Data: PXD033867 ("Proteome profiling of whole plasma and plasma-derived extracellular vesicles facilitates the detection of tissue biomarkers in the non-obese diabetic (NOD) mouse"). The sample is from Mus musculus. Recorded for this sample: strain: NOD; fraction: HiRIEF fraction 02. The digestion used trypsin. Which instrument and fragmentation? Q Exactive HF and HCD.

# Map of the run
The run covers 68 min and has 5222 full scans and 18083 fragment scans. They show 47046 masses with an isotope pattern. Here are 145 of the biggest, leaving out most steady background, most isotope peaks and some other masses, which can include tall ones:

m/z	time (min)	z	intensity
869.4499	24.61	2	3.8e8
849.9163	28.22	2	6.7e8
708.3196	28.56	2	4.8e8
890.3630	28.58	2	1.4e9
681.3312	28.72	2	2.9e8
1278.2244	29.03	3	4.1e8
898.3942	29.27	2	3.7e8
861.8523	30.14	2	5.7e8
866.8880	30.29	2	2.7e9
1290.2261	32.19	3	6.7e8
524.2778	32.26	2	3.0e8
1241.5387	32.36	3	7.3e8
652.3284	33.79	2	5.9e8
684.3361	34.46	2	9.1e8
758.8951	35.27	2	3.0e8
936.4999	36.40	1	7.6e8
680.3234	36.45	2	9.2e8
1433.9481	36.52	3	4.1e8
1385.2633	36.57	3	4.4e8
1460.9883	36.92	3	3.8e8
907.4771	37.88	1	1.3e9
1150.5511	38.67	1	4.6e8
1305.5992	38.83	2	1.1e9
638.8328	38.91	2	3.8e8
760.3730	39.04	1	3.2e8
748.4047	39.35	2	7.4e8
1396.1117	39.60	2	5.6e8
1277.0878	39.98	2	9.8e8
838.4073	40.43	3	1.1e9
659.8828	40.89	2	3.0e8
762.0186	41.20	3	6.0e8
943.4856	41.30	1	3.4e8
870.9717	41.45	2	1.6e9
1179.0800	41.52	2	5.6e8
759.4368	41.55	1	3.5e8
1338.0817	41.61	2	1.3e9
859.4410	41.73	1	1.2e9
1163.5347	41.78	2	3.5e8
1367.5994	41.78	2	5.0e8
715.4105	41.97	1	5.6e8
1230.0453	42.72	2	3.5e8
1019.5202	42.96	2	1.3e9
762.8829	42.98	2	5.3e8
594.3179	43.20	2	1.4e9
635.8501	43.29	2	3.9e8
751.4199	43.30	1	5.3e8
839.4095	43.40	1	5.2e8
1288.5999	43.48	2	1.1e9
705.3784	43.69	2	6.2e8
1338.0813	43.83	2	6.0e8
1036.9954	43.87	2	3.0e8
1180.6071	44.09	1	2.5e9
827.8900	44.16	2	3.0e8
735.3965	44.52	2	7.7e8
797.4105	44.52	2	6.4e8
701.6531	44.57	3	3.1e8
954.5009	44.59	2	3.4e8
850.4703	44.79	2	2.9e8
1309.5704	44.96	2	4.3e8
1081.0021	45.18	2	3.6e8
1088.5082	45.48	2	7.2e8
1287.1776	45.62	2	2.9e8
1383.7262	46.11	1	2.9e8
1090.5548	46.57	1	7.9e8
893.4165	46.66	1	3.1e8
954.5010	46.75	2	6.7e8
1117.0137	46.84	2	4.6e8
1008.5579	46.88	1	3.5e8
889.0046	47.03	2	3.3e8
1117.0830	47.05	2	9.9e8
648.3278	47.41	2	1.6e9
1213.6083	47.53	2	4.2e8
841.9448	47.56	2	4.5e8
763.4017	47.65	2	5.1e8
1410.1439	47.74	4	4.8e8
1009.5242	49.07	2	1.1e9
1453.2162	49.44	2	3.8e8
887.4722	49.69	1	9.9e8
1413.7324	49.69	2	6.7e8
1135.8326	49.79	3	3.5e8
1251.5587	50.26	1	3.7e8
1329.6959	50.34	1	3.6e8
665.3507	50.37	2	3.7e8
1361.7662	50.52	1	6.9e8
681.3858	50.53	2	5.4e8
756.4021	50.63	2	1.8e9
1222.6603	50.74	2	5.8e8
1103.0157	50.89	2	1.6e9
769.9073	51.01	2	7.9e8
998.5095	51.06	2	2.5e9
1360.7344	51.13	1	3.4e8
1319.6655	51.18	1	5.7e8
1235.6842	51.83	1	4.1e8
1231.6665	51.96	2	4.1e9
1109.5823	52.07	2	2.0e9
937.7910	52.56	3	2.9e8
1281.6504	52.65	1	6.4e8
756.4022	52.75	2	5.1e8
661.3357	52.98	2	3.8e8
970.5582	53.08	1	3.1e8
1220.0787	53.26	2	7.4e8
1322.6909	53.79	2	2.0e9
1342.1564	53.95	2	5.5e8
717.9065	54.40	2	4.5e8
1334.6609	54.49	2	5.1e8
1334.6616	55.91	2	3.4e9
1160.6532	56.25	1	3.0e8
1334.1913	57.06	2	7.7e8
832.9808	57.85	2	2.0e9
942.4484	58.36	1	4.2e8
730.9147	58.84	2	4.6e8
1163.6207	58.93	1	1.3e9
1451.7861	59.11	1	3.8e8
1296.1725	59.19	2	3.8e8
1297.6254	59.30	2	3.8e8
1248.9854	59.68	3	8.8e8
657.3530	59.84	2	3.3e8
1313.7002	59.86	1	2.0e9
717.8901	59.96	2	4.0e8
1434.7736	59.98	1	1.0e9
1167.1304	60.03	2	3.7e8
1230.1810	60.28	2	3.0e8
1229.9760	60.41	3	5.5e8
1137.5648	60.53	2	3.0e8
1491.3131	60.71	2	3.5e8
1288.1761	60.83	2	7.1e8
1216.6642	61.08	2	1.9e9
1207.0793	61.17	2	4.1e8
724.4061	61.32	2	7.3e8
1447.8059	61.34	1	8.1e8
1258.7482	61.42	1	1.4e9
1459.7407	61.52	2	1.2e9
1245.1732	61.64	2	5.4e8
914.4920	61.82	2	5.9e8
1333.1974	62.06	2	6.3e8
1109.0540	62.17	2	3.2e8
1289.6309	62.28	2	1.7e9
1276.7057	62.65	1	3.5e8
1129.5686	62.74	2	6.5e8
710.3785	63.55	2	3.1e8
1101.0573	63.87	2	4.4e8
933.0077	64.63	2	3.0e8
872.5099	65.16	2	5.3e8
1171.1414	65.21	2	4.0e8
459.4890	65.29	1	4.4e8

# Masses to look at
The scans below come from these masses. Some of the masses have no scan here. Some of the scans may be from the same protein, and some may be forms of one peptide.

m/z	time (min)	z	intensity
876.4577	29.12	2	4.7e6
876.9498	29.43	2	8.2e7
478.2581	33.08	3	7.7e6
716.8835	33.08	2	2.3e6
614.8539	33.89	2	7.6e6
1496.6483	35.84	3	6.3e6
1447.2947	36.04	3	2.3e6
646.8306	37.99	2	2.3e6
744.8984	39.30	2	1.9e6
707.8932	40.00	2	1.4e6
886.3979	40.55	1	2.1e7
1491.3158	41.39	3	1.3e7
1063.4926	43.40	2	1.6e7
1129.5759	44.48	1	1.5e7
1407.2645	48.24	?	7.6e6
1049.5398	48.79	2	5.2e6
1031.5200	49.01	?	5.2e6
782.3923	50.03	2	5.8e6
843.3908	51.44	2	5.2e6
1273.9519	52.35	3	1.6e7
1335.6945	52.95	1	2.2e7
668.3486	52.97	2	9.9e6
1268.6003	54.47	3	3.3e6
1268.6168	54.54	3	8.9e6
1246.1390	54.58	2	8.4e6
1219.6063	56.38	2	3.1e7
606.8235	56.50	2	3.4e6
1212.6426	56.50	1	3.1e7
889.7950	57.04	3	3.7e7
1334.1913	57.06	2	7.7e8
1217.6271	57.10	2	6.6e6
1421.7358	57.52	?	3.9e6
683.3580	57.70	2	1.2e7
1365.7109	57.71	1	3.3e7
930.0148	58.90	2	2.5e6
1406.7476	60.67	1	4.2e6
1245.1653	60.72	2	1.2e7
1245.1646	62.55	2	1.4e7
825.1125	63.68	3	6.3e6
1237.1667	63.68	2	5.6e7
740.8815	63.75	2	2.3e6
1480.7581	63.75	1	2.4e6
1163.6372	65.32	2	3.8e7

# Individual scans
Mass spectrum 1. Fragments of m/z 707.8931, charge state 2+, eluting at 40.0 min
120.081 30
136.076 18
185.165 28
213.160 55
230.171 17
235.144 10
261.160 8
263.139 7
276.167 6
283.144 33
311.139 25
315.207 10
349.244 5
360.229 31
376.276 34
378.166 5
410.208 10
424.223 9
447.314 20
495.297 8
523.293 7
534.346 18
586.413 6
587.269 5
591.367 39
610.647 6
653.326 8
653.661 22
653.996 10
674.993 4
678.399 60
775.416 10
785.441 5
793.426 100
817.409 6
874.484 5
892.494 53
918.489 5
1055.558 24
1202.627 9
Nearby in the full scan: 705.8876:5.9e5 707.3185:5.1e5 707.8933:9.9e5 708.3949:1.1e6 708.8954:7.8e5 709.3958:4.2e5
Annotated peaks: 793.426 y6 | 678.399 y5 | 213.160 b2 | 892.494 y7 | 591.367 y4 | 376.276 y1 | 283.144 FY-CO internal | 360.229 b3 | 120.081 imm. F | 185.165 a2 | 311.139 FY internal | 1055.558 y8 | 447.314 y2 | 534.346 y3 | 136.076 imm. Y | 230.171 cleaved tag | 235.144 YV-CO internal | 410.208 FYV internal | 775.416 y6-H2O | 424.223 LFY internal | 1202.627 y9 | 261.160 LF internal | 495.297 a4 | 263.139 YV internal | 523.293 b4 | 874.484 y7-H2O | 378.166 YVD internal
Top candidate: VLFYVDSGSAK(tmt) 99%

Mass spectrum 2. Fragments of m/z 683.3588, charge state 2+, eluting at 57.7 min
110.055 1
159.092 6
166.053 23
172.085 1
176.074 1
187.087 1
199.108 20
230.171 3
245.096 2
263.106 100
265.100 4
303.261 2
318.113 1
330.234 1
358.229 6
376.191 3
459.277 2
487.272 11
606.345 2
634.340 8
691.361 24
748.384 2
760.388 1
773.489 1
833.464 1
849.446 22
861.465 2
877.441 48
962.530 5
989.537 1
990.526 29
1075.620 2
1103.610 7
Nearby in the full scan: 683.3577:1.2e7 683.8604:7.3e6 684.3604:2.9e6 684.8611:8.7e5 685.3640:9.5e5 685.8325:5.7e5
Annotated peaks: 263.106 y2 | 877.441 b5 | 990.526 b6 | 691.361 b4 | 166.053 y1 | 849.446 a5 | 199.108 y2-CH4SO | 487.272 b2 | 634.340 b3 | 1103.610 b7 | 358.229 b1 | 159.092 imm. W | 962.530 a6 | 230.171 cleaved tag | 376.191 y3 | 606.345 a3 | 459.277 a2 | 245.096 y2-H2O | 1075.620 a7 | 330.234 a1
Top candidate: (tmt)-QEFGWIIPM(ox) 98%

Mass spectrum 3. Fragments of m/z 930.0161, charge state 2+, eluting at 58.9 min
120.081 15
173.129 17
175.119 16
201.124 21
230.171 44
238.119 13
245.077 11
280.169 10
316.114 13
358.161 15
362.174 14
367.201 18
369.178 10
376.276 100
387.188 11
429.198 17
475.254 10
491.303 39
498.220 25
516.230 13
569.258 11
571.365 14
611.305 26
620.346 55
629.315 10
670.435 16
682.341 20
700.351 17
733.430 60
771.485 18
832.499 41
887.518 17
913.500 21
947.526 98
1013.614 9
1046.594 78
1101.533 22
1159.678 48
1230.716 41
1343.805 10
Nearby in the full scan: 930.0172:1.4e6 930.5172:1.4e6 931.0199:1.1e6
Annotated peaks: 376.276 y1 | 947.526 y6 | 1046.594 y7 | 733.430 y4 | 620.346 y3 | 1159.678 y8 | 230.171 cleaved tag | 832.499 y5 | 1230.716 y9 | 491.303 y2 | 611.305 b6-H2O | 498.220 b5-H2O | 201.124 b2 | 682.341 b7-H2O | 173.129 a2 | 700.351 b7 | 429.198 LADE internal | 358.161 DEL internal | 316.114 ADE internal | 516.230 b5 | 245.077 DE internal | 387.188 b4 | 629.315 b6 | 369.178 b4-H2O | 1343.805 y10
Top candidate: SLADELALVDVLEDK(tmt) 99%

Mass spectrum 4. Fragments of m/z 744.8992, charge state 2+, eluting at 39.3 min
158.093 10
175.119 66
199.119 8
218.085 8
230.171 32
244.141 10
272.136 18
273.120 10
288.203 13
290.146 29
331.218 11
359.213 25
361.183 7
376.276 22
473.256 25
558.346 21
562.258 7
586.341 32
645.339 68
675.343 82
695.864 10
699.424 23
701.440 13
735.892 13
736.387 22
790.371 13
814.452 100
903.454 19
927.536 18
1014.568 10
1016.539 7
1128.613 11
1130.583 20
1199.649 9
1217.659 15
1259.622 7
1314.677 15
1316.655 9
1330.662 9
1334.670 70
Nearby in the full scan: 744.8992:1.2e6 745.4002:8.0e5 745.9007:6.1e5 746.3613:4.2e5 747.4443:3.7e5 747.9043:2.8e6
Annotated peaks: 814.452 b5 | 675.343 y6 | 175.119 y1 | 586.341 b3 | 230.171 cleaved tag | 290.146 y2 | 473.256 b2 | 359.213 b1 | 699.424 b4 | 736.387 precursor-NH3²⁺ | 558.346 a3 | 1130.583 y10 | 903.454 y8 | 927.536 b6 | 272.136 y2-H2O | 1314.677 b10 | 735.892 precursor-H2O²⁺ | 790.371 y7 | 1128.613 b8 | 331.218 a1 | 1014.568 b7 | 158.093 y1-NH3 | 273.120 y2-NH3 | 1199.649 b9 | 562.258 y5 | 361.183 y3 | 1016.539 y9
Top candidate: (tmt)-ENIIDLSNAN(deam)R 99%

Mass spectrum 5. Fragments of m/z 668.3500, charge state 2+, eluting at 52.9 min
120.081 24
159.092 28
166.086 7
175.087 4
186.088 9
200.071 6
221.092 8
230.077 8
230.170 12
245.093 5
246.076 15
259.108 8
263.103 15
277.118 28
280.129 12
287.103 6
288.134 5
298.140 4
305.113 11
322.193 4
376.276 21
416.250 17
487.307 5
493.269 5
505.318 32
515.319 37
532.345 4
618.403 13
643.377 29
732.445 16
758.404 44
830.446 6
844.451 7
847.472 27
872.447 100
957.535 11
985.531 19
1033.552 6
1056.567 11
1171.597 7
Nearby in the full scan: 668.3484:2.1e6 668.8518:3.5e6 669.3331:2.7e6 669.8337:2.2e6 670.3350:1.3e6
Annotated peaks: 872.447 b5 | 758.404 b4 | 515.319 b2 | 643.377 b3 | 159.092 imm. W | 120.081 imm. F | 985.531 b6 | 416.250 b1 | 263.103 y2-NH3 | 280.129 y2 | 230.170 cleaved tag | 1056.567 b7 | 957.535 a6 | 186.088 AN internal | 230.077 DN internal | 166.086 y1 | 844.451 a5
Top candidate: (tmt)-WVQDNIANF 99%

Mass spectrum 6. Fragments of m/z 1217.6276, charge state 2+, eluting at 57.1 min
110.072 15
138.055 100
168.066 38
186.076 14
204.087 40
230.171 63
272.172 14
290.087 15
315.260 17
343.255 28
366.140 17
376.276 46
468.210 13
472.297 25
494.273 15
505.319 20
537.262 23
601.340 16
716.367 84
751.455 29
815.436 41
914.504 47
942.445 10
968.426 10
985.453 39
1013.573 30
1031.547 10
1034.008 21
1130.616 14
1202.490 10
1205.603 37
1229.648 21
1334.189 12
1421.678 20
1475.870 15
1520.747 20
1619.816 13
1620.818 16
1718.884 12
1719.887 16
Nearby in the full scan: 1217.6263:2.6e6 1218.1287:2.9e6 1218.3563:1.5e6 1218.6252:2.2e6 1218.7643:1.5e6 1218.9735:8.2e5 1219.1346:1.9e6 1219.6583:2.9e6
Annotated peaks: 716.367 b4 | 230.171 cleaved tag | 914.504 b6 | 815.436 b5 | 1205.603 y11 | 1013.573 b7 | 343.255 b1 | 472.297 b2 | 1229.648 b9 | 1520.747 y14 | 1421.678 y13 | 315.260 a1 | 601.340 b3 | 1719.887 y16 M+1 | 1620.818 y15 M+1 | 272.172 y2 | 1619.816 y15 | 1718.884 y16
Top candidate: (tmt)-IEEDVVVTDSGMELLTCVPR 90%

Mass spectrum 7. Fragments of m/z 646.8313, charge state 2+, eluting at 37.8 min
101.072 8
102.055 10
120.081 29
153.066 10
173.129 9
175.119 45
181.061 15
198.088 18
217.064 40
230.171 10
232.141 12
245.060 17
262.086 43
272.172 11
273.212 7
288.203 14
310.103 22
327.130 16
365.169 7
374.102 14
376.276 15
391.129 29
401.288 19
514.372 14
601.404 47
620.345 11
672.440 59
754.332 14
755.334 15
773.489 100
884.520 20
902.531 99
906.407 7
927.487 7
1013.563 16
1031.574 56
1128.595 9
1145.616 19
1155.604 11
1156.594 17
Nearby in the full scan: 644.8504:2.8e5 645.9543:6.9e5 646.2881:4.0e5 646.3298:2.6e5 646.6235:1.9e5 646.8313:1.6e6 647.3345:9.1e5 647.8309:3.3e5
Annotated peaks: 773.489 y7 | 902.531 y8 | 672.440 y6 | 1031.574 y9 | 601.404 y5 | 175.119 y1 | 262.086 b2 | 391.129 b3 | 884.520 y8-H2O | 401.288 y3 | 1145.616 y10 | 198.088 b2-CH4SO | 245.060 b2-NH3 | 1013.563 y9-H2O | 327.130 b3-CH4SO | 288.203 y2 | 374.102 b3-NH3 | 514.372 y4 | 102.055 imm. E | 1128.595 y10-NH3
Top candidate: M(ox)NEETASLLLR 99%

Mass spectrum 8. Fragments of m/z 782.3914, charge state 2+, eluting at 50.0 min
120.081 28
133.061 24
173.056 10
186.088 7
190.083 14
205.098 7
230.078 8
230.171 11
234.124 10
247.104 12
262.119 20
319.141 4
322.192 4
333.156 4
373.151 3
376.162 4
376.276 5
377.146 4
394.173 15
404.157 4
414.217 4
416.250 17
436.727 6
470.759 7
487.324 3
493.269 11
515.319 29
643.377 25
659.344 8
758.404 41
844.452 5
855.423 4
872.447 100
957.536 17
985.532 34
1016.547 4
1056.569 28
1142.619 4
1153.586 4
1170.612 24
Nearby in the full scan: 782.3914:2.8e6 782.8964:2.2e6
Relative to scan 5, the neutral mass is about 228.08 Da heavier. The peaks in common include scan 5's b1, b2, b3, b4, b5, b6 and b7. Moved by the same mass: that scan's y1 to 394.173 (y4 here).
Annotated peaks: 872.447 b5 | 758.404 b4 | 985.532 b6 | 515.319 b2 | 120.081 imm. F | 1056.569 b7 | 643.377 b3 | 133.061 y1 | 1170.612 b8 | 262.119 NF internal | 416.250 b1 | 957.536 a6 | 394.173 y4 | 190.083 y2 | 247.104 y3 | 230.171 cleaved tag | 234.124 NF-CO internal | 173.056 y2-NH3 | 230.078 y3-NH3 | 205.098 FG internal | 186.088 AN internal | 844.452 a5 | 319.141 NFG internal | 376.162 y4-H2O | 855.423 b5-NH3 | 333.156 ANF internal | 1142.619 a8 | 377.146 y4-NH3 | 1153.586 b8-NH3 | 487.324 a2
Top candidate: (tmt)-WVQDNIANFGGN 99%

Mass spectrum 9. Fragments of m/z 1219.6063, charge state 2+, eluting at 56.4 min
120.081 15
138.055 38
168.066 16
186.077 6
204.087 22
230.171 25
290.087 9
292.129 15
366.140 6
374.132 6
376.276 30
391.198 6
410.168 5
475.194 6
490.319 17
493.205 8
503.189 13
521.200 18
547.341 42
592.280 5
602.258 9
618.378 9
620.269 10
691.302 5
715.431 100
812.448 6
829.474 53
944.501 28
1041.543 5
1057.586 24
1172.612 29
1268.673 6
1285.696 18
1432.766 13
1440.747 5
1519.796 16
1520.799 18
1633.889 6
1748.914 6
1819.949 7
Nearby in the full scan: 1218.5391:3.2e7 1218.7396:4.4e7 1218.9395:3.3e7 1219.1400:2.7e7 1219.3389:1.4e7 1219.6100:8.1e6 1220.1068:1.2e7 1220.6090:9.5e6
Annotated peaks: 715.431 y5 | 829.474 y6 | 547.341 y3 | 376.276 y1 | 1172.612 y9 | 944.501 y7 | 230.171 cleaved tag | 1057.586 y8 | 1285.696 y10 | 1520.799 y12 M+1 | 521.200 b6 | 490.319 y2 | 1519.796 y12 | 120.081 imm. F | 292.129 SGF internal | 503.189 b6-H2O | 1432.766 y11 | 620.269 b7 | 618.378 y4 | 602.258 b7-H2O | 493.205 a6 | 812.448 y6-NH3 | 391.198 SGFV internal | 1268.673 y10-NH3 | 374.132 b5 | 691.302 b8
Top candidate: GGDSGFVADLSFLDLDNPAGNK(tmt) 99%

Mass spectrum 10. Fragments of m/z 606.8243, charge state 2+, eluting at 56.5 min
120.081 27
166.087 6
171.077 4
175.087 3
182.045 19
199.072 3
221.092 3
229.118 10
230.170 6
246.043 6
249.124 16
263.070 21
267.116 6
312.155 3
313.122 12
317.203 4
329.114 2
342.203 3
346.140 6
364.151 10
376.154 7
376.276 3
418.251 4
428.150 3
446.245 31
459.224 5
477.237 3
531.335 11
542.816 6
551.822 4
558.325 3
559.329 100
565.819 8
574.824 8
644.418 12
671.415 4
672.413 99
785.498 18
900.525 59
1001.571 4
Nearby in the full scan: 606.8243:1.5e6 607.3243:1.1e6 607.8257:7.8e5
Annotated peaks: 559.329 b3 | 672.413 b4 | 900.525 b6 | 446.245 b2 | 120.081 imm. F | 263.070 DM(ox) internal | 785.498 b5 | 249.124 y2-CH4SO | 313.122 y2 | 644.418 a4 | 531.335 a3 | 229.118 LD internal | 364.151 y3-CH4SO | 574.824 precursor-CH4SO²⁺ | 376.154 LDM(ox) internal | 166.087 y1 | 230.170 cleaved tag | 317.203 b1 | 418.251 a2 | 428.150 y3 | 342.203 ILD internal | 477.237 y4-CH4SO
Top candidate: (tmt)-SELILDM(ox)F 99%

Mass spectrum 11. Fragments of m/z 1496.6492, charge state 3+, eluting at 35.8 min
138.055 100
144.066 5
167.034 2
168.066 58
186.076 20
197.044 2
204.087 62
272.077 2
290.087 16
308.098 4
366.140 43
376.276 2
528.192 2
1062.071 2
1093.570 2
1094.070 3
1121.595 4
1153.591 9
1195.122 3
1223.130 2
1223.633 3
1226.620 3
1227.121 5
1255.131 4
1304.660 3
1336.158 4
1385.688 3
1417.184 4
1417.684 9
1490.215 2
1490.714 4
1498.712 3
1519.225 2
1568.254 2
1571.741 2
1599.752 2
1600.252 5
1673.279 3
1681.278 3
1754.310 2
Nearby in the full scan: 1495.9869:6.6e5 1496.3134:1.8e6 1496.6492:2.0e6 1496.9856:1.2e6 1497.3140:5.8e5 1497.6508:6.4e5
Annotated peaks: -
Top candidate: unidentified

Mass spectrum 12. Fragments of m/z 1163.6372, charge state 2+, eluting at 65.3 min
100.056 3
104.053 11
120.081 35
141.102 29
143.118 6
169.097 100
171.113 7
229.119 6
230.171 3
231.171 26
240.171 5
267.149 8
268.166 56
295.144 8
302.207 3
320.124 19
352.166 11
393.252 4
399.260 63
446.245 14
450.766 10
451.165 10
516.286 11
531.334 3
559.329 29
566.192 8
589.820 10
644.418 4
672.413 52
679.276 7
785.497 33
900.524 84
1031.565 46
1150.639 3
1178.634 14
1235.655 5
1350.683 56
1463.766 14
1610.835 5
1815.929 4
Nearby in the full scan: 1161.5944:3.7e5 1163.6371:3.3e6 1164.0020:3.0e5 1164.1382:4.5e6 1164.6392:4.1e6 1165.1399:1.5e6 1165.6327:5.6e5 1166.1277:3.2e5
Against scan 10, this peptide measures about 1113.63 Da heavier. The peaks in common include scan 10's b2, b3, b4, b5 and b6.
Annotated peaks: 169.097 PA internal | 900.524 b6 | 399.260 y4 | 1350.683 b10 | 268.166 GIP internal | 672.413 b4 | 1031.565 b7 | 120.081 imm. F | 785.497 b5 | 559.329 b3 | 141.102 PA-CO internal | 231.171 y2 | 320.124 FGD internal | 446.245 b2 | 1463.766 b11 | 1178.634 b8 | 104.053 imm. M | 352.166 FFG internal | 451.165 DMFG internal | 295.144 FF internal | 267.149 FF-CO internal | 171.113 GI internal | 229.119 LD internal | 143.118 GI-CO internal | 1235.655 b9 | 1610.835 b12 | 644.418 a4 | 230.171 cleaved tag | 302.207 y3 | 531.334 a3 | 1150.639 a8
Top candidate: (tmt)-SELILDMFGDIFFGIPAVL 99%

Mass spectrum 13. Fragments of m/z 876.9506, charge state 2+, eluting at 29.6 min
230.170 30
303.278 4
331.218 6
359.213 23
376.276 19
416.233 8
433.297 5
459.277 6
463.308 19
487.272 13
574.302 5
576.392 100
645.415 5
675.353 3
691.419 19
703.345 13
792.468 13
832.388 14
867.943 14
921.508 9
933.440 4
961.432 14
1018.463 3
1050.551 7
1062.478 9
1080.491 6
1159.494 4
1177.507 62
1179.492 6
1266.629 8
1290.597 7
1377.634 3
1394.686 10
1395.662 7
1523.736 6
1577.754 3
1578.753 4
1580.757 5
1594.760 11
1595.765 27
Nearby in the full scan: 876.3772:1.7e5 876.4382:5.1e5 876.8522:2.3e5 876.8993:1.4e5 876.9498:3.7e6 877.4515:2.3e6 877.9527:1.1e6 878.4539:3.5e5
Annotated peaks: 576.392 y3 | 1177.507 b9 | 230.170 cleaved tag | 359.213 b1 | 376.276 y1 | 463.308 y2 | 691.419 y4 | 832.388 b6 | 961.432 b7 | 867.943 precursor-H2O²⁺ | 792.468 y5 | 487.272 b3 | 703.345 b5 | 1394.686 y11 | 921.508 y6 | 1062.478 b8 | 1266.629 y9 | 416.233 b2 | 1050.551 y7 | 1290.597 b10 | 331.218 a1 | 459.277 a3 | 574.302 b4 | 1159.494 b9-H2O | 933.440 a7 | 1377.634 b11 | 675.353 a5
Top candidate: (tmt)-EGASEEETN(deam)LSK(tmt) 99%

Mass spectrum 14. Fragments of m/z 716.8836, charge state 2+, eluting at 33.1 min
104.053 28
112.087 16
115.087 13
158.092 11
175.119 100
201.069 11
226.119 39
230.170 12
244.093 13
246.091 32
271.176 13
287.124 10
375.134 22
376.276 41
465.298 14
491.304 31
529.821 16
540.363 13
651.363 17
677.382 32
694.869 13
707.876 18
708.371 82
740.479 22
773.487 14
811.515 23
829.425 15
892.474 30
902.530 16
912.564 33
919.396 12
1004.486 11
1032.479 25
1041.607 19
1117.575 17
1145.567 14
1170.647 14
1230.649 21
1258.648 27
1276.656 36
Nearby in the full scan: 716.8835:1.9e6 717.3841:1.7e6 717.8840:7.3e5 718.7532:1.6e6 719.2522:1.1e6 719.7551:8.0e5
Annotated peaks: 175.119 y1 | 708.371 precursor-NH3²⁺ | 912.564 y8-NH3 | 246.091 b2 | 104.053 imm. M | 1258.648 b11 | 811.515 y7-NH3 | 740.479 y6-NH3 | 375.134 b3 | 1230.649 a11 | 1041.607 y9-NH3 | 707.876 precursor-H2O²⁺ | 651.363 y11²⁺ | 112.087 imm. R-NH3 | 529.821 y9²⁺ | 465.298 y8²⁺ | 1170.647 y10-NH3 | 244.093 NE internal | 540.363 y4-NH3 | 158.092 y1-NH3
Top candidate: MNEETASLLLRR 90%

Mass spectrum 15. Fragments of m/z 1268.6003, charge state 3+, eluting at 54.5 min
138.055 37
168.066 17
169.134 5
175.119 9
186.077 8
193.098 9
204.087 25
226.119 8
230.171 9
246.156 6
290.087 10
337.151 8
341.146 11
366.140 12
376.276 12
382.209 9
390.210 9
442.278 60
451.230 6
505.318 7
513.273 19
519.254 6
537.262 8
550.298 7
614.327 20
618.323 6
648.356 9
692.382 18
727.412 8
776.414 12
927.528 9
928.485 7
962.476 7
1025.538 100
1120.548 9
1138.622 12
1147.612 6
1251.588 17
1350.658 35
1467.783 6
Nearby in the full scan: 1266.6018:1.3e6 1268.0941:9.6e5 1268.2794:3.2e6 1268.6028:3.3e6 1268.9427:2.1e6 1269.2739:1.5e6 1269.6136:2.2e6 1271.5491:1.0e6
Annotated peaks: 442.278 y4 | 1350.658 b11 | 614.327 y6 | 1251.588 b10 | 776.414 b5 | 1120.548 b9 | 175.119 y1 | 927.528 y9 | 648.356 b4 | 230.171 cleaved tag | 727.412 y7 | 962.476 b7 | 246.156 y2 | 1147.612 y11
Top candidate: (tmt)-DGFVQGEGTMVPVGQ(deam)SVVYAC(cam)DEGYSLIGDPVAR with an M+1 precursor 75%

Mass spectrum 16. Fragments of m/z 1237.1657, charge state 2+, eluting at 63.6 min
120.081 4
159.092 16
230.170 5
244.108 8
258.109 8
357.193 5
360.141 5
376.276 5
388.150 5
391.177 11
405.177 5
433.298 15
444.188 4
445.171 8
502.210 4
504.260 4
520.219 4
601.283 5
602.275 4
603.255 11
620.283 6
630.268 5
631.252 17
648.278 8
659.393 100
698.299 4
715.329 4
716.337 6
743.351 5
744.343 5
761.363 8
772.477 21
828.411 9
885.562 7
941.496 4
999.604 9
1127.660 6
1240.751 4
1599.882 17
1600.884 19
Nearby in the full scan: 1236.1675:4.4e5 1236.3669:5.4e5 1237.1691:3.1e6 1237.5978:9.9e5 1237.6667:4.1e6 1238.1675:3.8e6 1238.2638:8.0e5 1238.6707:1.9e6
Annotated peaks: 659.393 y4 | 772.477 y5 | 1600.884 y12 M+1 | 1599.882 y12 | 631.252 b5-NH3 | 159.092 imm. W | 433.298 y2 | 391.177 FGW internal | 999.604 y7 | 445.171 b4-NH3 | 244.108 GW internal | 761.363 b6 | 648.278 b5 | 258.109 b2 | 885.562 y6 | 1127.660 y8 | 620.283 a5 | 376.276 y1 | 743.351 b6-H2O | 630.268 b5-H2O | 360.141 PMM internal | 744.343 b6-NH3 | 230.170 cleaved tag | 357.193 GWI internal | 405.177 b3 | 601.283 PMMLQ internal | 388.150 b3-NH3 | 1240.751 y9 | 120.081 imm. F | 520.219 EFGW internal | 504.260 FGWI internal | 715.329 PMMLQN internal | 444.188 b4-H2O
Top candidate: QEFGWIIPMMLQNLLPEGK(tmt) 99%

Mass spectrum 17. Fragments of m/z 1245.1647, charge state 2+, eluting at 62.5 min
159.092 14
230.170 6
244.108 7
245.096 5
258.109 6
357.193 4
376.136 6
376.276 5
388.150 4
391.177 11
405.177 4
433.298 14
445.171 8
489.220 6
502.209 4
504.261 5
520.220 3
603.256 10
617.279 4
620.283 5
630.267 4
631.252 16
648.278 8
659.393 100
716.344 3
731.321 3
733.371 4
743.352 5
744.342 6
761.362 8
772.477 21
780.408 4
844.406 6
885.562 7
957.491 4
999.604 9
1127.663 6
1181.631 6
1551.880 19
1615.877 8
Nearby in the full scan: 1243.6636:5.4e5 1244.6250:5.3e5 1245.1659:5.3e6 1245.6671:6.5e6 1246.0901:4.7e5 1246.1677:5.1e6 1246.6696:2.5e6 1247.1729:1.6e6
Relative to scan 16, this peptide measures about 16.00 Da heavier. The peaks in common include that scan's b6, y1, y2, y4, y5, y6, y7 and y8. Shifted by that mass: scan 16's y12 to 1615.877.
Annotated peaks: 659.393 y4 | 772.477 y5 | 1551.880 y12-CH4SO | 631.252 b5-NH3 | 433.298 y2 | 159.092 imm. W | 391.177 FGW internal | 999.604 y7 | 648.278 b5 | 1615.877 y12 | 445.171 b4-NH3 | 761.362 b6 | 244.108 GW internal | 885.562 y6 | 376.136 PMM(ox) internal | 258.109 b2 | 489.220 IPMM(ox) internal | 1127.663 y8 | 230.170 cleaved tag | 744.342 b6-NH3 | 620.283 a5 | 743.352 b6-H2O | 504.261 FGWI internal | 376.276 y1 | 405.177 b3 | 630.267 b5-H2O | 388.150 b3-NH3 | 357.193 GWI internal | 617.279 PMM(ox)LQ internal | 733.371 a6 | 520.220 EFGW internal | 731.321 PMM(ox)LQN internal
Top candidate: QEFGWIIPMM(ox)LQNLLPEGK(tmt) 65% / QEFGWIIPM(ox)MLQNLLPEGK(tmt) 30%
Positional isomers that this scan does not fully resolve.

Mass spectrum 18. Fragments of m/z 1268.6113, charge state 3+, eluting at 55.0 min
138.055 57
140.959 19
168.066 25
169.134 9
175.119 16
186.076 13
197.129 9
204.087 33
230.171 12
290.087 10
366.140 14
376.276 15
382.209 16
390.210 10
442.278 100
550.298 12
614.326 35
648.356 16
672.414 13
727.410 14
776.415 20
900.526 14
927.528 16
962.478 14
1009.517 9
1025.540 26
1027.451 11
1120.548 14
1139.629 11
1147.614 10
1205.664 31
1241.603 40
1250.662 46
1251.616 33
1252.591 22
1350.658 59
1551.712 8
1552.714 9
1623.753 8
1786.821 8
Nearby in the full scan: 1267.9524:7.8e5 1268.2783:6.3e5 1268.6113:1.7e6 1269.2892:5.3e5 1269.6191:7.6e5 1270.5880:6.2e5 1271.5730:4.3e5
Annotated peaks: 442.278 y4 | 1350.658 b11 | 614.326 y6 | 776.415 b5 | 648.356 b4 | 927.528 y9 | 175.119 y1 | 962.478 b7 | 1120.548 b9 | 727.410 y7 | 230.171 cleaved tag | 1147.614 y11 | 1552.714 y14 M+1 | 1551.712 y14
Top candidate: (tmt)-DGFVQGEGTMVPVGQ(deam)SVVYAC(cam)DEGYSLIGDPVAR with an M+1 precursor 75% / (tmt)-DGFVQGEGTMVPVGQSVVYAC(cam)DEGYSLIGDPVAR with an M+2 precursor 15%
A deamidated peptide is hard to tell from a heavier isotope of the unmodified one.

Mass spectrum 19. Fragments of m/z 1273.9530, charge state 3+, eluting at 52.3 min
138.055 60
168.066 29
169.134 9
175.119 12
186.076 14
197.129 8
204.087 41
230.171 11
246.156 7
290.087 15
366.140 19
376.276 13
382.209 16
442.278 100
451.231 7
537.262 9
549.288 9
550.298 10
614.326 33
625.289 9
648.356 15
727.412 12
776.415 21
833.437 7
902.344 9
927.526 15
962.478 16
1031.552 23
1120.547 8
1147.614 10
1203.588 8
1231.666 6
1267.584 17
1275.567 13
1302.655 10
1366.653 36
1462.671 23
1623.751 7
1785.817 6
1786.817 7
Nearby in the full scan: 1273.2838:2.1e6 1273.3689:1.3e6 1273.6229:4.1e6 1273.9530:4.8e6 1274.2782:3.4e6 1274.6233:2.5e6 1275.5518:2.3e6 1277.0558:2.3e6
Annotated peaks: 442.278 y4 | 1366.653 b11 | 614.326 y6 | 776.415 b5 | 1267.584 b10 | 962.478 b7 | 382.209 PVGQ internal | 927.526 y9 | 648.356 b4 | 727.412 y7 | 175.119 y1 | 230.171 cleaved tag | 1302.655 b11-CH4SO | 1147.614 y11 | 169.134 VP-CO internal | 549.288 b3 | 1120.547 b9 | 197.129 VP internal | 1203.588 b10-CH4SO | 1786.817 y16 M+1 | 246.156 y2 | 833.437 b6 | 1785.817 y16
Top candidate: (tmt)-DGFVQGEGTM(ox)VPVGQSVVYAC(cam)DEGYSLIGDPVAR with an M+2 precursor 90%

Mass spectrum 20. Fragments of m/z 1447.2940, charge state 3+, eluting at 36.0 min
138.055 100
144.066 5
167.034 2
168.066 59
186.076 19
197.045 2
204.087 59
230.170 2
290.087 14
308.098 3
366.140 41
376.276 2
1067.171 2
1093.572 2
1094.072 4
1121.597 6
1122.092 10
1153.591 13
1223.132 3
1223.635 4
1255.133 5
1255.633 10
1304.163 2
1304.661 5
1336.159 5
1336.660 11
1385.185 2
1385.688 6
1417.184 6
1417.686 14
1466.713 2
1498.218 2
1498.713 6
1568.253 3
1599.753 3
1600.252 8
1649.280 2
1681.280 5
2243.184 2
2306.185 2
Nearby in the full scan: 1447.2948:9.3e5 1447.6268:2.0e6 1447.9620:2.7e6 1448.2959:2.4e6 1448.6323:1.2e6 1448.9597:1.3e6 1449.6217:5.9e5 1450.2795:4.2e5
Annotated peaks: -
Top candidate: no peptide assigned

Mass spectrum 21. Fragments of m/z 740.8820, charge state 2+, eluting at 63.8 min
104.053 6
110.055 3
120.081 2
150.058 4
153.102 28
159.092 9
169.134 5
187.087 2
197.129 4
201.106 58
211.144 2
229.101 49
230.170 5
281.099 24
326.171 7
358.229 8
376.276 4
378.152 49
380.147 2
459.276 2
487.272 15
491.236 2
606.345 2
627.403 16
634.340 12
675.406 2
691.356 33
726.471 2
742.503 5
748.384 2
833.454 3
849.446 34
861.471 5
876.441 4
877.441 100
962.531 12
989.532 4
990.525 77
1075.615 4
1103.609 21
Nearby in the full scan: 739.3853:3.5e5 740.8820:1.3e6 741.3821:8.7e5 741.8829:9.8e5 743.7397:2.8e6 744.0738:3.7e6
Relative to scan 2, this peptide measures about 115.05 Da heavier. Recurring here: scan 2's b1, b2, b3, b4, b5, b6 and b7. Shifted by that mass: scan 2's y1 to 281.099 (y2 here), y2 to 378.152 (y3 here), y3 to 491.236 (y4 here).
Annotated peaks: 877.441 b5 | 990.525 b6 | 201.106 PM-CO internal | 229.101 PM internal | 378.152 y3 | 849.446 a5 | 691.356 b4 | 281.099 y2 | 1103.609 b7 | 487.272 b2 | 634.340 b3 | 962.531 a6 | 159.092 imm. W | 358.229 b1 | 104.053 imm. M | 230.170 cleaved tag | 150.058 y1 | 1075.615 a7 | 606.345 a3 | 120.081 imm. F | 211.144 IP internal | 459.276 a2 | 491.236 y4
Top candidate: (tmt)-QEFGWIIPMM 99%

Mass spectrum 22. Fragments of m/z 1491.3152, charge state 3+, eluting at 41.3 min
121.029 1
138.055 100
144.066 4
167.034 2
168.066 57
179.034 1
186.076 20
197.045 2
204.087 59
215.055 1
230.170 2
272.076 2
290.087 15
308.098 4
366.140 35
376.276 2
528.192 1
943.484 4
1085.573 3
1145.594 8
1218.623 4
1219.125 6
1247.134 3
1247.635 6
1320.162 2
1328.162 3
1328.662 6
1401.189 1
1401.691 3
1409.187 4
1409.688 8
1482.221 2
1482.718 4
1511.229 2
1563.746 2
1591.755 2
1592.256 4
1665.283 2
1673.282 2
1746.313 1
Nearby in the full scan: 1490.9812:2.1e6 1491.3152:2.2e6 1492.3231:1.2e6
Annotated peaks: -
Top candidate: no reliable match

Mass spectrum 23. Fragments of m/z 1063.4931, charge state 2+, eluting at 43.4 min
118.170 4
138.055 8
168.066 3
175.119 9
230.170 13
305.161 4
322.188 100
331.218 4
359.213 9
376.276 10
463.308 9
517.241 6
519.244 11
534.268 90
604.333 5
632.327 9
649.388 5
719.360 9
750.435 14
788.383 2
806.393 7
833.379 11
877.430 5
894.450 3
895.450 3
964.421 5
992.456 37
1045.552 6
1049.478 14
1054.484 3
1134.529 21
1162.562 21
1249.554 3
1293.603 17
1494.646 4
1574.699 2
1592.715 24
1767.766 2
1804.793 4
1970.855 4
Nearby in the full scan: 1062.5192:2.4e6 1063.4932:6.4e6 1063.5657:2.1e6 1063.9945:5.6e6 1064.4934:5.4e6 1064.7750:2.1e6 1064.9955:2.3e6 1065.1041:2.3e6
Annotated peaks: 322.188 y2 | 534.268 y4 | 992.456 b7 | 1592.715 b13 | 1134.529 y10 | 1162.562 b9 | 1293.603 b10 | 1049.478 b8 | 230.170 cleaved tag | 519.244 b2 | 833.379 y7 | 719.360 b4 | 359.213 b1 | 175.119 y1 | 632.327 b3 | 806.393 b5 | 517.241 y4-NH3 | 877.430 b6 | 604.333 a3 | 964.421 y8 | 1804.793 b15 | 331.218 a1 | 1494.646 y14 | 305.161 y2-NH3 | 1249.554 y11 | 1054.484 precursor-H2O²⁺ | 1574.699 b13-H2O | 788.383 b5-H2O | 1767.766 y16
Top candidate: (tmt)-EC(cam)LSSADGIMPSDPDFR 99%

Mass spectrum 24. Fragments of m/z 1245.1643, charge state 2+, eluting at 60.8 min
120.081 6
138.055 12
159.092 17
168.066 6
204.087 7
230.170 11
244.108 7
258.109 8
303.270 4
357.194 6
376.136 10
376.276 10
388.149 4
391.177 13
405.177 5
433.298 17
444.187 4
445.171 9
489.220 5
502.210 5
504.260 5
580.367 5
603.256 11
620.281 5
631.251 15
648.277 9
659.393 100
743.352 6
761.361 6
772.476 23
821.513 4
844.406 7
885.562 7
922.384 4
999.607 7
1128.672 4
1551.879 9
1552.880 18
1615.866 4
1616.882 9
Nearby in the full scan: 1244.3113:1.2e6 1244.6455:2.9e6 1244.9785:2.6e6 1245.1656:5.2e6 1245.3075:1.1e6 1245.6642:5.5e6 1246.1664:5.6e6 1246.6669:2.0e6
Compared with scan 16, the neutral mass is about 16.00 Da heavier. The peaks in common include that scan's b5, b6, y1, y2, y4, y5, y6 and y7. Moved by the same mass: scan 16's y12 to 1615.866.
Annotated peaks: 659.393 y4 | 772.476 y5 | 433.298 y2 | 159.092 imm. W | 631.251 b5-NH3 | 391.177 FGW internal | 230.170 cleaved tag | 376.276 y1 | 376.136 PMM(ox) internal | 1551.879 y12-CH4SO | 445.171 b4-NH3 | 648.277 b5 | 258.109 b2 | 999.607 y7 | 244.108 GW internal | 885.562 y6 | 761.361 b6 | 357.194 GWI internal | 743.352 b6-H2O | 120.081 imm. F | 620.281 a5 | 405.177 b3 | 504.260 FGWI internal | 489.220 IPMM(ox) internal | 1615.866 y12 | 388.149 b3-NH3 | 444.187 b4-H2O
Top candidate: QEFGWIIPMM(ox)LQNLLPEGK(tmt) 65% / QEFGWIIPM(ox)MLQNLLPEGK(tmt) 30%
Positional isomers that this scan does not fully resolve.

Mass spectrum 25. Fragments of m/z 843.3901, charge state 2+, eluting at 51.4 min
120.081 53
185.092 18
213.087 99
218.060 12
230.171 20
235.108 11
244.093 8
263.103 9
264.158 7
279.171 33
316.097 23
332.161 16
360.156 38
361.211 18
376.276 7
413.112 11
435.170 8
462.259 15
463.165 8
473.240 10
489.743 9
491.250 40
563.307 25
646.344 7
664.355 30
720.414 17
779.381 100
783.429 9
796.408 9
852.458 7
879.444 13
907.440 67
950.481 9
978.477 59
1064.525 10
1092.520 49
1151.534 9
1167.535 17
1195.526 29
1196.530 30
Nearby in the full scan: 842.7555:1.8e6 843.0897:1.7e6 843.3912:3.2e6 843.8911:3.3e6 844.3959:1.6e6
Annotated peaks: 779.381 b5 | 213.087 PD internal | 907.440 b6 | 978.477 b7 | 120.081 imm. F | 1092.520 b8 | 491.250 y4 | 360.156 PDF internal | 279.171 y2 | 1196.530 b9 M+1 | 664.355 b4 | 1195.526 b9 | 563.307 b3 | 316.097 CPD internal | 230.171 cleaved tag | 361.211 b1 | 185.092 PD-CO internal | 1167.535 a9 | 462.259 b2 | 879.444 a6 | 218.060 NC internal | 235.108 DF-CO internal | 1064.525 a8 | 473.240 y4-H2O | 263.103 DF internal | 950.481 a7 | 244.093 DQ internal | 463.165 CPDF internal | 646.344 b4-H2O
Top candidate: (tmt)-MTTTDQANCPDFL 99%

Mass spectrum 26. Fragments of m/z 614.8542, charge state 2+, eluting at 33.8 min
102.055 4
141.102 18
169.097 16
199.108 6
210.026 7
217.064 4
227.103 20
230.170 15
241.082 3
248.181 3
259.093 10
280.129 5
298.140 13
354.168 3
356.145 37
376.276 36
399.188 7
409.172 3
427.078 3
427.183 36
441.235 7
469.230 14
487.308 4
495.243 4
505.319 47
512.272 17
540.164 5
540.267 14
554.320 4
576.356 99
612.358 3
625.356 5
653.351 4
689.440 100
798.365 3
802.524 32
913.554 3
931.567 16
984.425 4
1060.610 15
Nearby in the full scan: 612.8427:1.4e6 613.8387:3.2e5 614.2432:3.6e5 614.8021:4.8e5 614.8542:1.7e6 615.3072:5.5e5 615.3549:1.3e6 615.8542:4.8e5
Annotated peaks: 689.440 y4 | 576.356 y3 | 505.319 y2 | 356.145 PEE internal | 376.276 y1 | 427.183 b4 | 802.524 y5 | 227.103 PE internal | 141.102 a2 | 512.272 a5 | 169.097 b2 | 931.567 y6 | 1060.610 y7 | 230.170 cleaved tag | 469.230 PEEI internal | 540.267 b5 | 298.140 b3 | 259.093 EE internal | 399.188 a4 | 199.108 PE-CO internal | 280.129 b3-H2O | 625.356 a6 | 487.308 y2-H2O | 653.351 b6 | 102.055 imm. E | 409.172 b4-H2O | 913.554 y6-H2O | 241.082 EE-H2O internal
Top candidate: APEEILAEK(tmt) 99%

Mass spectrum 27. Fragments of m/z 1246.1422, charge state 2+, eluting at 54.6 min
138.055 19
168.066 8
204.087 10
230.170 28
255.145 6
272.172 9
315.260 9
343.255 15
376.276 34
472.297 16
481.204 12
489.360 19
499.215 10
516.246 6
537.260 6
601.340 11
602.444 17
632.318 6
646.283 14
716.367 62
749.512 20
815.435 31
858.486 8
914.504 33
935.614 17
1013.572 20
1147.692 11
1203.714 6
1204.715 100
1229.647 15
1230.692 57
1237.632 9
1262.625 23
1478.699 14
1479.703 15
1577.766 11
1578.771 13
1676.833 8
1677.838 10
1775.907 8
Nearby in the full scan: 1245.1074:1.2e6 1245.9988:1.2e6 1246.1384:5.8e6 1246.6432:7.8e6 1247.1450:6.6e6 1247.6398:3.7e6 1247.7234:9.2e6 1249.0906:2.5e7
Compared with scan 6, this peptide measures about 57.03 Da heavier. Recurring here: that scan's b2, b3, b4, b5, b6, b7, b9 and y2. Moved by the same mass: that scan's y11 to 1262.625, y13 to 1478.699, y14 to 1577.766, y15 to 1676.833, y16 to 1775.907.
Annotated peaks: 716.367 b4 | 914.504 b6 | 815.435 b5 | 230.170 cleaved tag | 1262.625 y11 | 1013.572 b7 | 472.297 b2 | 1229.647 b9 | 1479.703 y13 M+1 | 343.255 b1 | 1478.699 y13 | 1578.771 y14 M+1 | 1577.766 y14 | 601.340 b3 | 1677.838 y15 M+1 | 315.260 a1 | 272.172 y2 | 1237.632 precursor-NH3²⁺ | 1676.833 y15 | 858.486 y7 | 1775.907 y16 | 632.318 y5 | 255.145 y2-NH3
Top candidate: (tmt)-IEEDVVVTDSGMELLTC(cam)VPR 99%

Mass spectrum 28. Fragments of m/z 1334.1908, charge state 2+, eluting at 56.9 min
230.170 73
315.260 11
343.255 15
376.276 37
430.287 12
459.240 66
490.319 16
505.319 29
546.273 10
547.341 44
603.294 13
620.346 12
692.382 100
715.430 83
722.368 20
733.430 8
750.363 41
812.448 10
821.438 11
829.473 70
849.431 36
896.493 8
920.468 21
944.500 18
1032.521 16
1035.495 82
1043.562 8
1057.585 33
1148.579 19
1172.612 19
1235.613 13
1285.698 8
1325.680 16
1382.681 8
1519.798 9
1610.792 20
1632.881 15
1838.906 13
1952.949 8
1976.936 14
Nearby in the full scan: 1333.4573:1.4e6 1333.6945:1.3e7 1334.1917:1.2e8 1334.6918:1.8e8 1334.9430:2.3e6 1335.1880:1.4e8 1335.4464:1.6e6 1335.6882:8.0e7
Relative to scan 9, this peptide measures about 229.17 Da heavier. Recurring here: scan 9's y3, y5, y6, y7, y8, y9, y10 and y12. Moved by the same mass: scan 9's b5 to 603.294, b6 to 750.363, b7 to 849.431, b8 to 920.468.
Annotated peaks: 715.430 y5 | 1035.495 b9 | 230.170 cleaved tag | 829.473 y6 | 459.240 b3 | 547.341 y3 | 750.363 b6 | 376.276 y1 | 849.431 b7 | 1057.585 y8 | 920.468 b8 | 722.368 a6 | 1610.792 b14 | 1172.612 y9 | 1148.579 b10 | 944.500 y7 | 1325.680 precursor-NH3²⁺ | 490.319 y2 | 1632.881 y13 | 1235.613 b11 | 1838.906 b16 | 603.294 b5 | 821.438 a7 | 812.448 y6-NH3 | 546.273 b4 | 1519.798 y12 | 1285.698 y10 | 1952.949 b17 | 1382.681 b12
Top candidate: (tmt)-GGDSGFVADLSFLDLDNPAGNK(tmt) 99%

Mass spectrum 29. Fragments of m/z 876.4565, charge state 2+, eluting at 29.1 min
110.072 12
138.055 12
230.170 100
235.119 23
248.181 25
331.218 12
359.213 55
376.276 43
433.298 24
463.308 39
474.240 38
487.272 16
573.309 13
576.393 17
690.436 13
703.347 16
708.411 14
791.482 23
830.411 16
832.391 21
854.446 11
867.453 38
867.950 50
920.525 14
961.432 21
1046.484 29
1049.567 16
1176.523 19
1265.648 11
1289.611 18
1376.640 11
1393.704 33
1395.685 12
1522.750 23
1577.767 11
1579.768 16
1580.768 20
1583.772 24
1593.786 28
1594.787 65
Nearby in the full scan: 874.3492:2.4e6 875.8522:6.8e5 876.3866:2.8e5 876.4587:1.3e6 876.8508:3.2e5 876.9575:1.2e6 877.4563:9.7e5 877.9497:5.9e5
Against scan 13, the neutral mass is about 0.99 Da lighter. The peaks in common include scan 13's b1, b3, b5, b6, b7, y1, y2 and y3. Shifted by that mass: scan 13's b9 to 1176.523, b10 to 1289.611, b11 to 1376.640, y4 to 690.436, y5 to 791.482.
Annotated peaks: 230.170 cleaved tag | 359.213 b1 | 867.950 precursor-NH3²⁺ | 376.276 y1 | 463.308 y2 | 867.453 precursor-H2O²⁺ | 1393.704 y11 | 791.482 y5 | 961.432 b7 | 832.391 b6 | 1176.523 b9 | 1289.611 b10 | 576.393 y3 | 487.272 b3 | 703.347 b5 | 1049.567 y7 | 920.525 y6 | 690.436 y4 | 331.218 a1 | 1265.648 y9 | 1376.640 b11
Top candidate: (tmt)-EGASEEETNLSK(tmt) 99%

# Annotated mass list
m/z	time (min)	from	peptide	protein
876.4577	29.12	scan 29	(tmt)-EGASEEETNLSK(tmt)	Ces1c
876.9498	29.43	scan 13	(tmt)-EGASEEETN(deam)LSK(tmt)	Ces1c
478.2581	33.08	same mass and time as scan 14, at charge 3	MNEETASLLLRR	Ces1c
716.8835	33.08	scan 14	MNEETASLLLRR	Ces1c
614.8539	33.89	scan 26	APEEILAEK(tmt)	Ces1c (or a close relative)
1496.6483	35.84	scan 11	unlabelled	-
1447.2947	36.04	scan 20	unlabelled	-
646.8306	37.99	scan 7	M(ox)NEETASLLLR	Ces1c
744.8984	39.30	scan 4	(tmt)-ENIIDLSNAN(deam)R	Mup11 (or a close relative)
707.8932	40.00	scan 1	VLFYVDSGSAK(tmt)	C7
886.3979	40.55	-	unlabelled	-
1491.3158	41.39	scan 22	unlabelled	-
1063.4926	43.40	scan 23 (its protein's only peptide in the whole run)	(tmt)-EC(cam)LSSADGIMPSDPDFR	Dsc3, a contaminant (rests on one peptide)
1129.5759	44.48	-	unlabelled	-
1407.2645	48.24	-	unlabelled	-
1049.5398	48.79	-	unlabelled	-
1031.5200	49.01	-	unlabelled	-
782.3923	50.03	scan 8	(tmt)-WVQDNIANFGGN	Ces1c (or a close relative)
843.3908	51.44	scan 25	(tmt)-MTTTDQANCPDFL	Apod
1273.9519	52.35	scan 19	(tmt)-DGFVQGEGTM(ox)VPVGQSVVYAC(cam)DEGYSLIGDPVAR with an M+2 precursor	C7
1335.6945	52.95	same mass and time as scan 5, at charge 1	(tmt)-WVQDNIANF	Ces1c (or a close relative)
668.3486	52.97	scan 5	(tmt)-WVQDNIANF	Ces1c (or a close relative)
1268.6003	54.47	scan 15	(tmt)-DGFVQGEGTMVPVGQ(deam)SVVYAC(cam)DEGYSLIGDPVAR with an M+1 precursor (uncertain)	C7, if the peptide is right
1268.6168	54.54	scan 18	(tmt)-DGFVQGEGTMVPVGQ(deam)SVVYAC(cam)DEGYSLIGDPVAR with an M+1 precursor (uncertain)	C7
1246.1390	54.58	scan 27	(tmt)-IEEDVVVTDSGMELLTC(cam)VPR	Pepd
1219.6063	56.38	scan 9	GGDSGFVADLSFLDLDNPAGNK(tmt)	C7
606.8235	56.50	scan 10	(tmt)-SELILDM(ox)F	Ces1c
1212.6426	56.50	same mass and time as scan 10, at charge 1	(tmt)-SELILDM(ox)F	Ces1c
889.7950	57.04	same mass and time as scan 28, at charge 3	(tmt)-GGDSGFVADLSFLDLDNPAGNK(tmt)	C7
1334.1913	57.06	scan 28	(tmt)-GGDSGFVADLSFLDLDNPAGNK(tmt)	C7
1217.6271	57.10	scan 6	(tmt)-IEEDVVVTDSGMELLTCVPR	Pepd
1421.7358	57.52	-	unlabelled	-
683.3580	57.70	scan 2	(tmt)-QEFGWIIPM(ox)	Ces1c
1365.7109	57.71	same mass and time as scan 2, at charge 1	(tmt)-QEFGWIIPM(ox)	Ces1c
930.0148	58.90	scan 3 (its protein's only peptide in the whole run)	SLADELALVDVLEDK(tmt)	Ldhb (rests on one peptide)
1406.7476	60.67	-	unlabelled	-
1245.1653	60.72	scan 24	QEFGWIIPMM(ox)LQNLLPEGK(tmt) (site uncertain)	Ces1c
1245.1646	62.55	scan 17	QEFGWIIPMM(ox)LQNLLPEGK(tmt) (site uncertain)	Ces1c
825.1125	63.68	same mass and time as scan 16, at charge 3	QEFGWIIPMMLQNLLPEGK(tmt)	Ces1c
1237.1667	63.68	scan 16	QEFGWIIPMMLQNLLPEGK(tmt)	Ces1c
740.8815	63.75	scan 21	(tmt)-QEFGWIIPMM	Ces1c
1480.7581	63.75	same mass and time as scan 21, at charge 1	(tmt)-QEFGWIIPMM	Ces1c
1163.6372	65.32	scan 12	(tmt)-SELILDMFGDIFFGIPAVL	Ces1c

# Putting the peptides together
- Scans 1, 9, 18, 19 and 28: 3 peptides of Complement component C7 (C7, D3YXF5). These scans cover residues 314-324, 379-400 and 579-612 of its 845 residues. Scan 15 may belong here too.
- Scans 2, 5, 7, 8, 10, 12, 13, 14, 16, 17, 21, 24, 26 and 29: 11 peptides of Carboxylesterase 1C (Ces1c, P23953). These scans cover residues 200-211, 319-327, 341-371, 401-419 and 470-481 of its 554 residues. 3 of the peptides could also come from a close relative.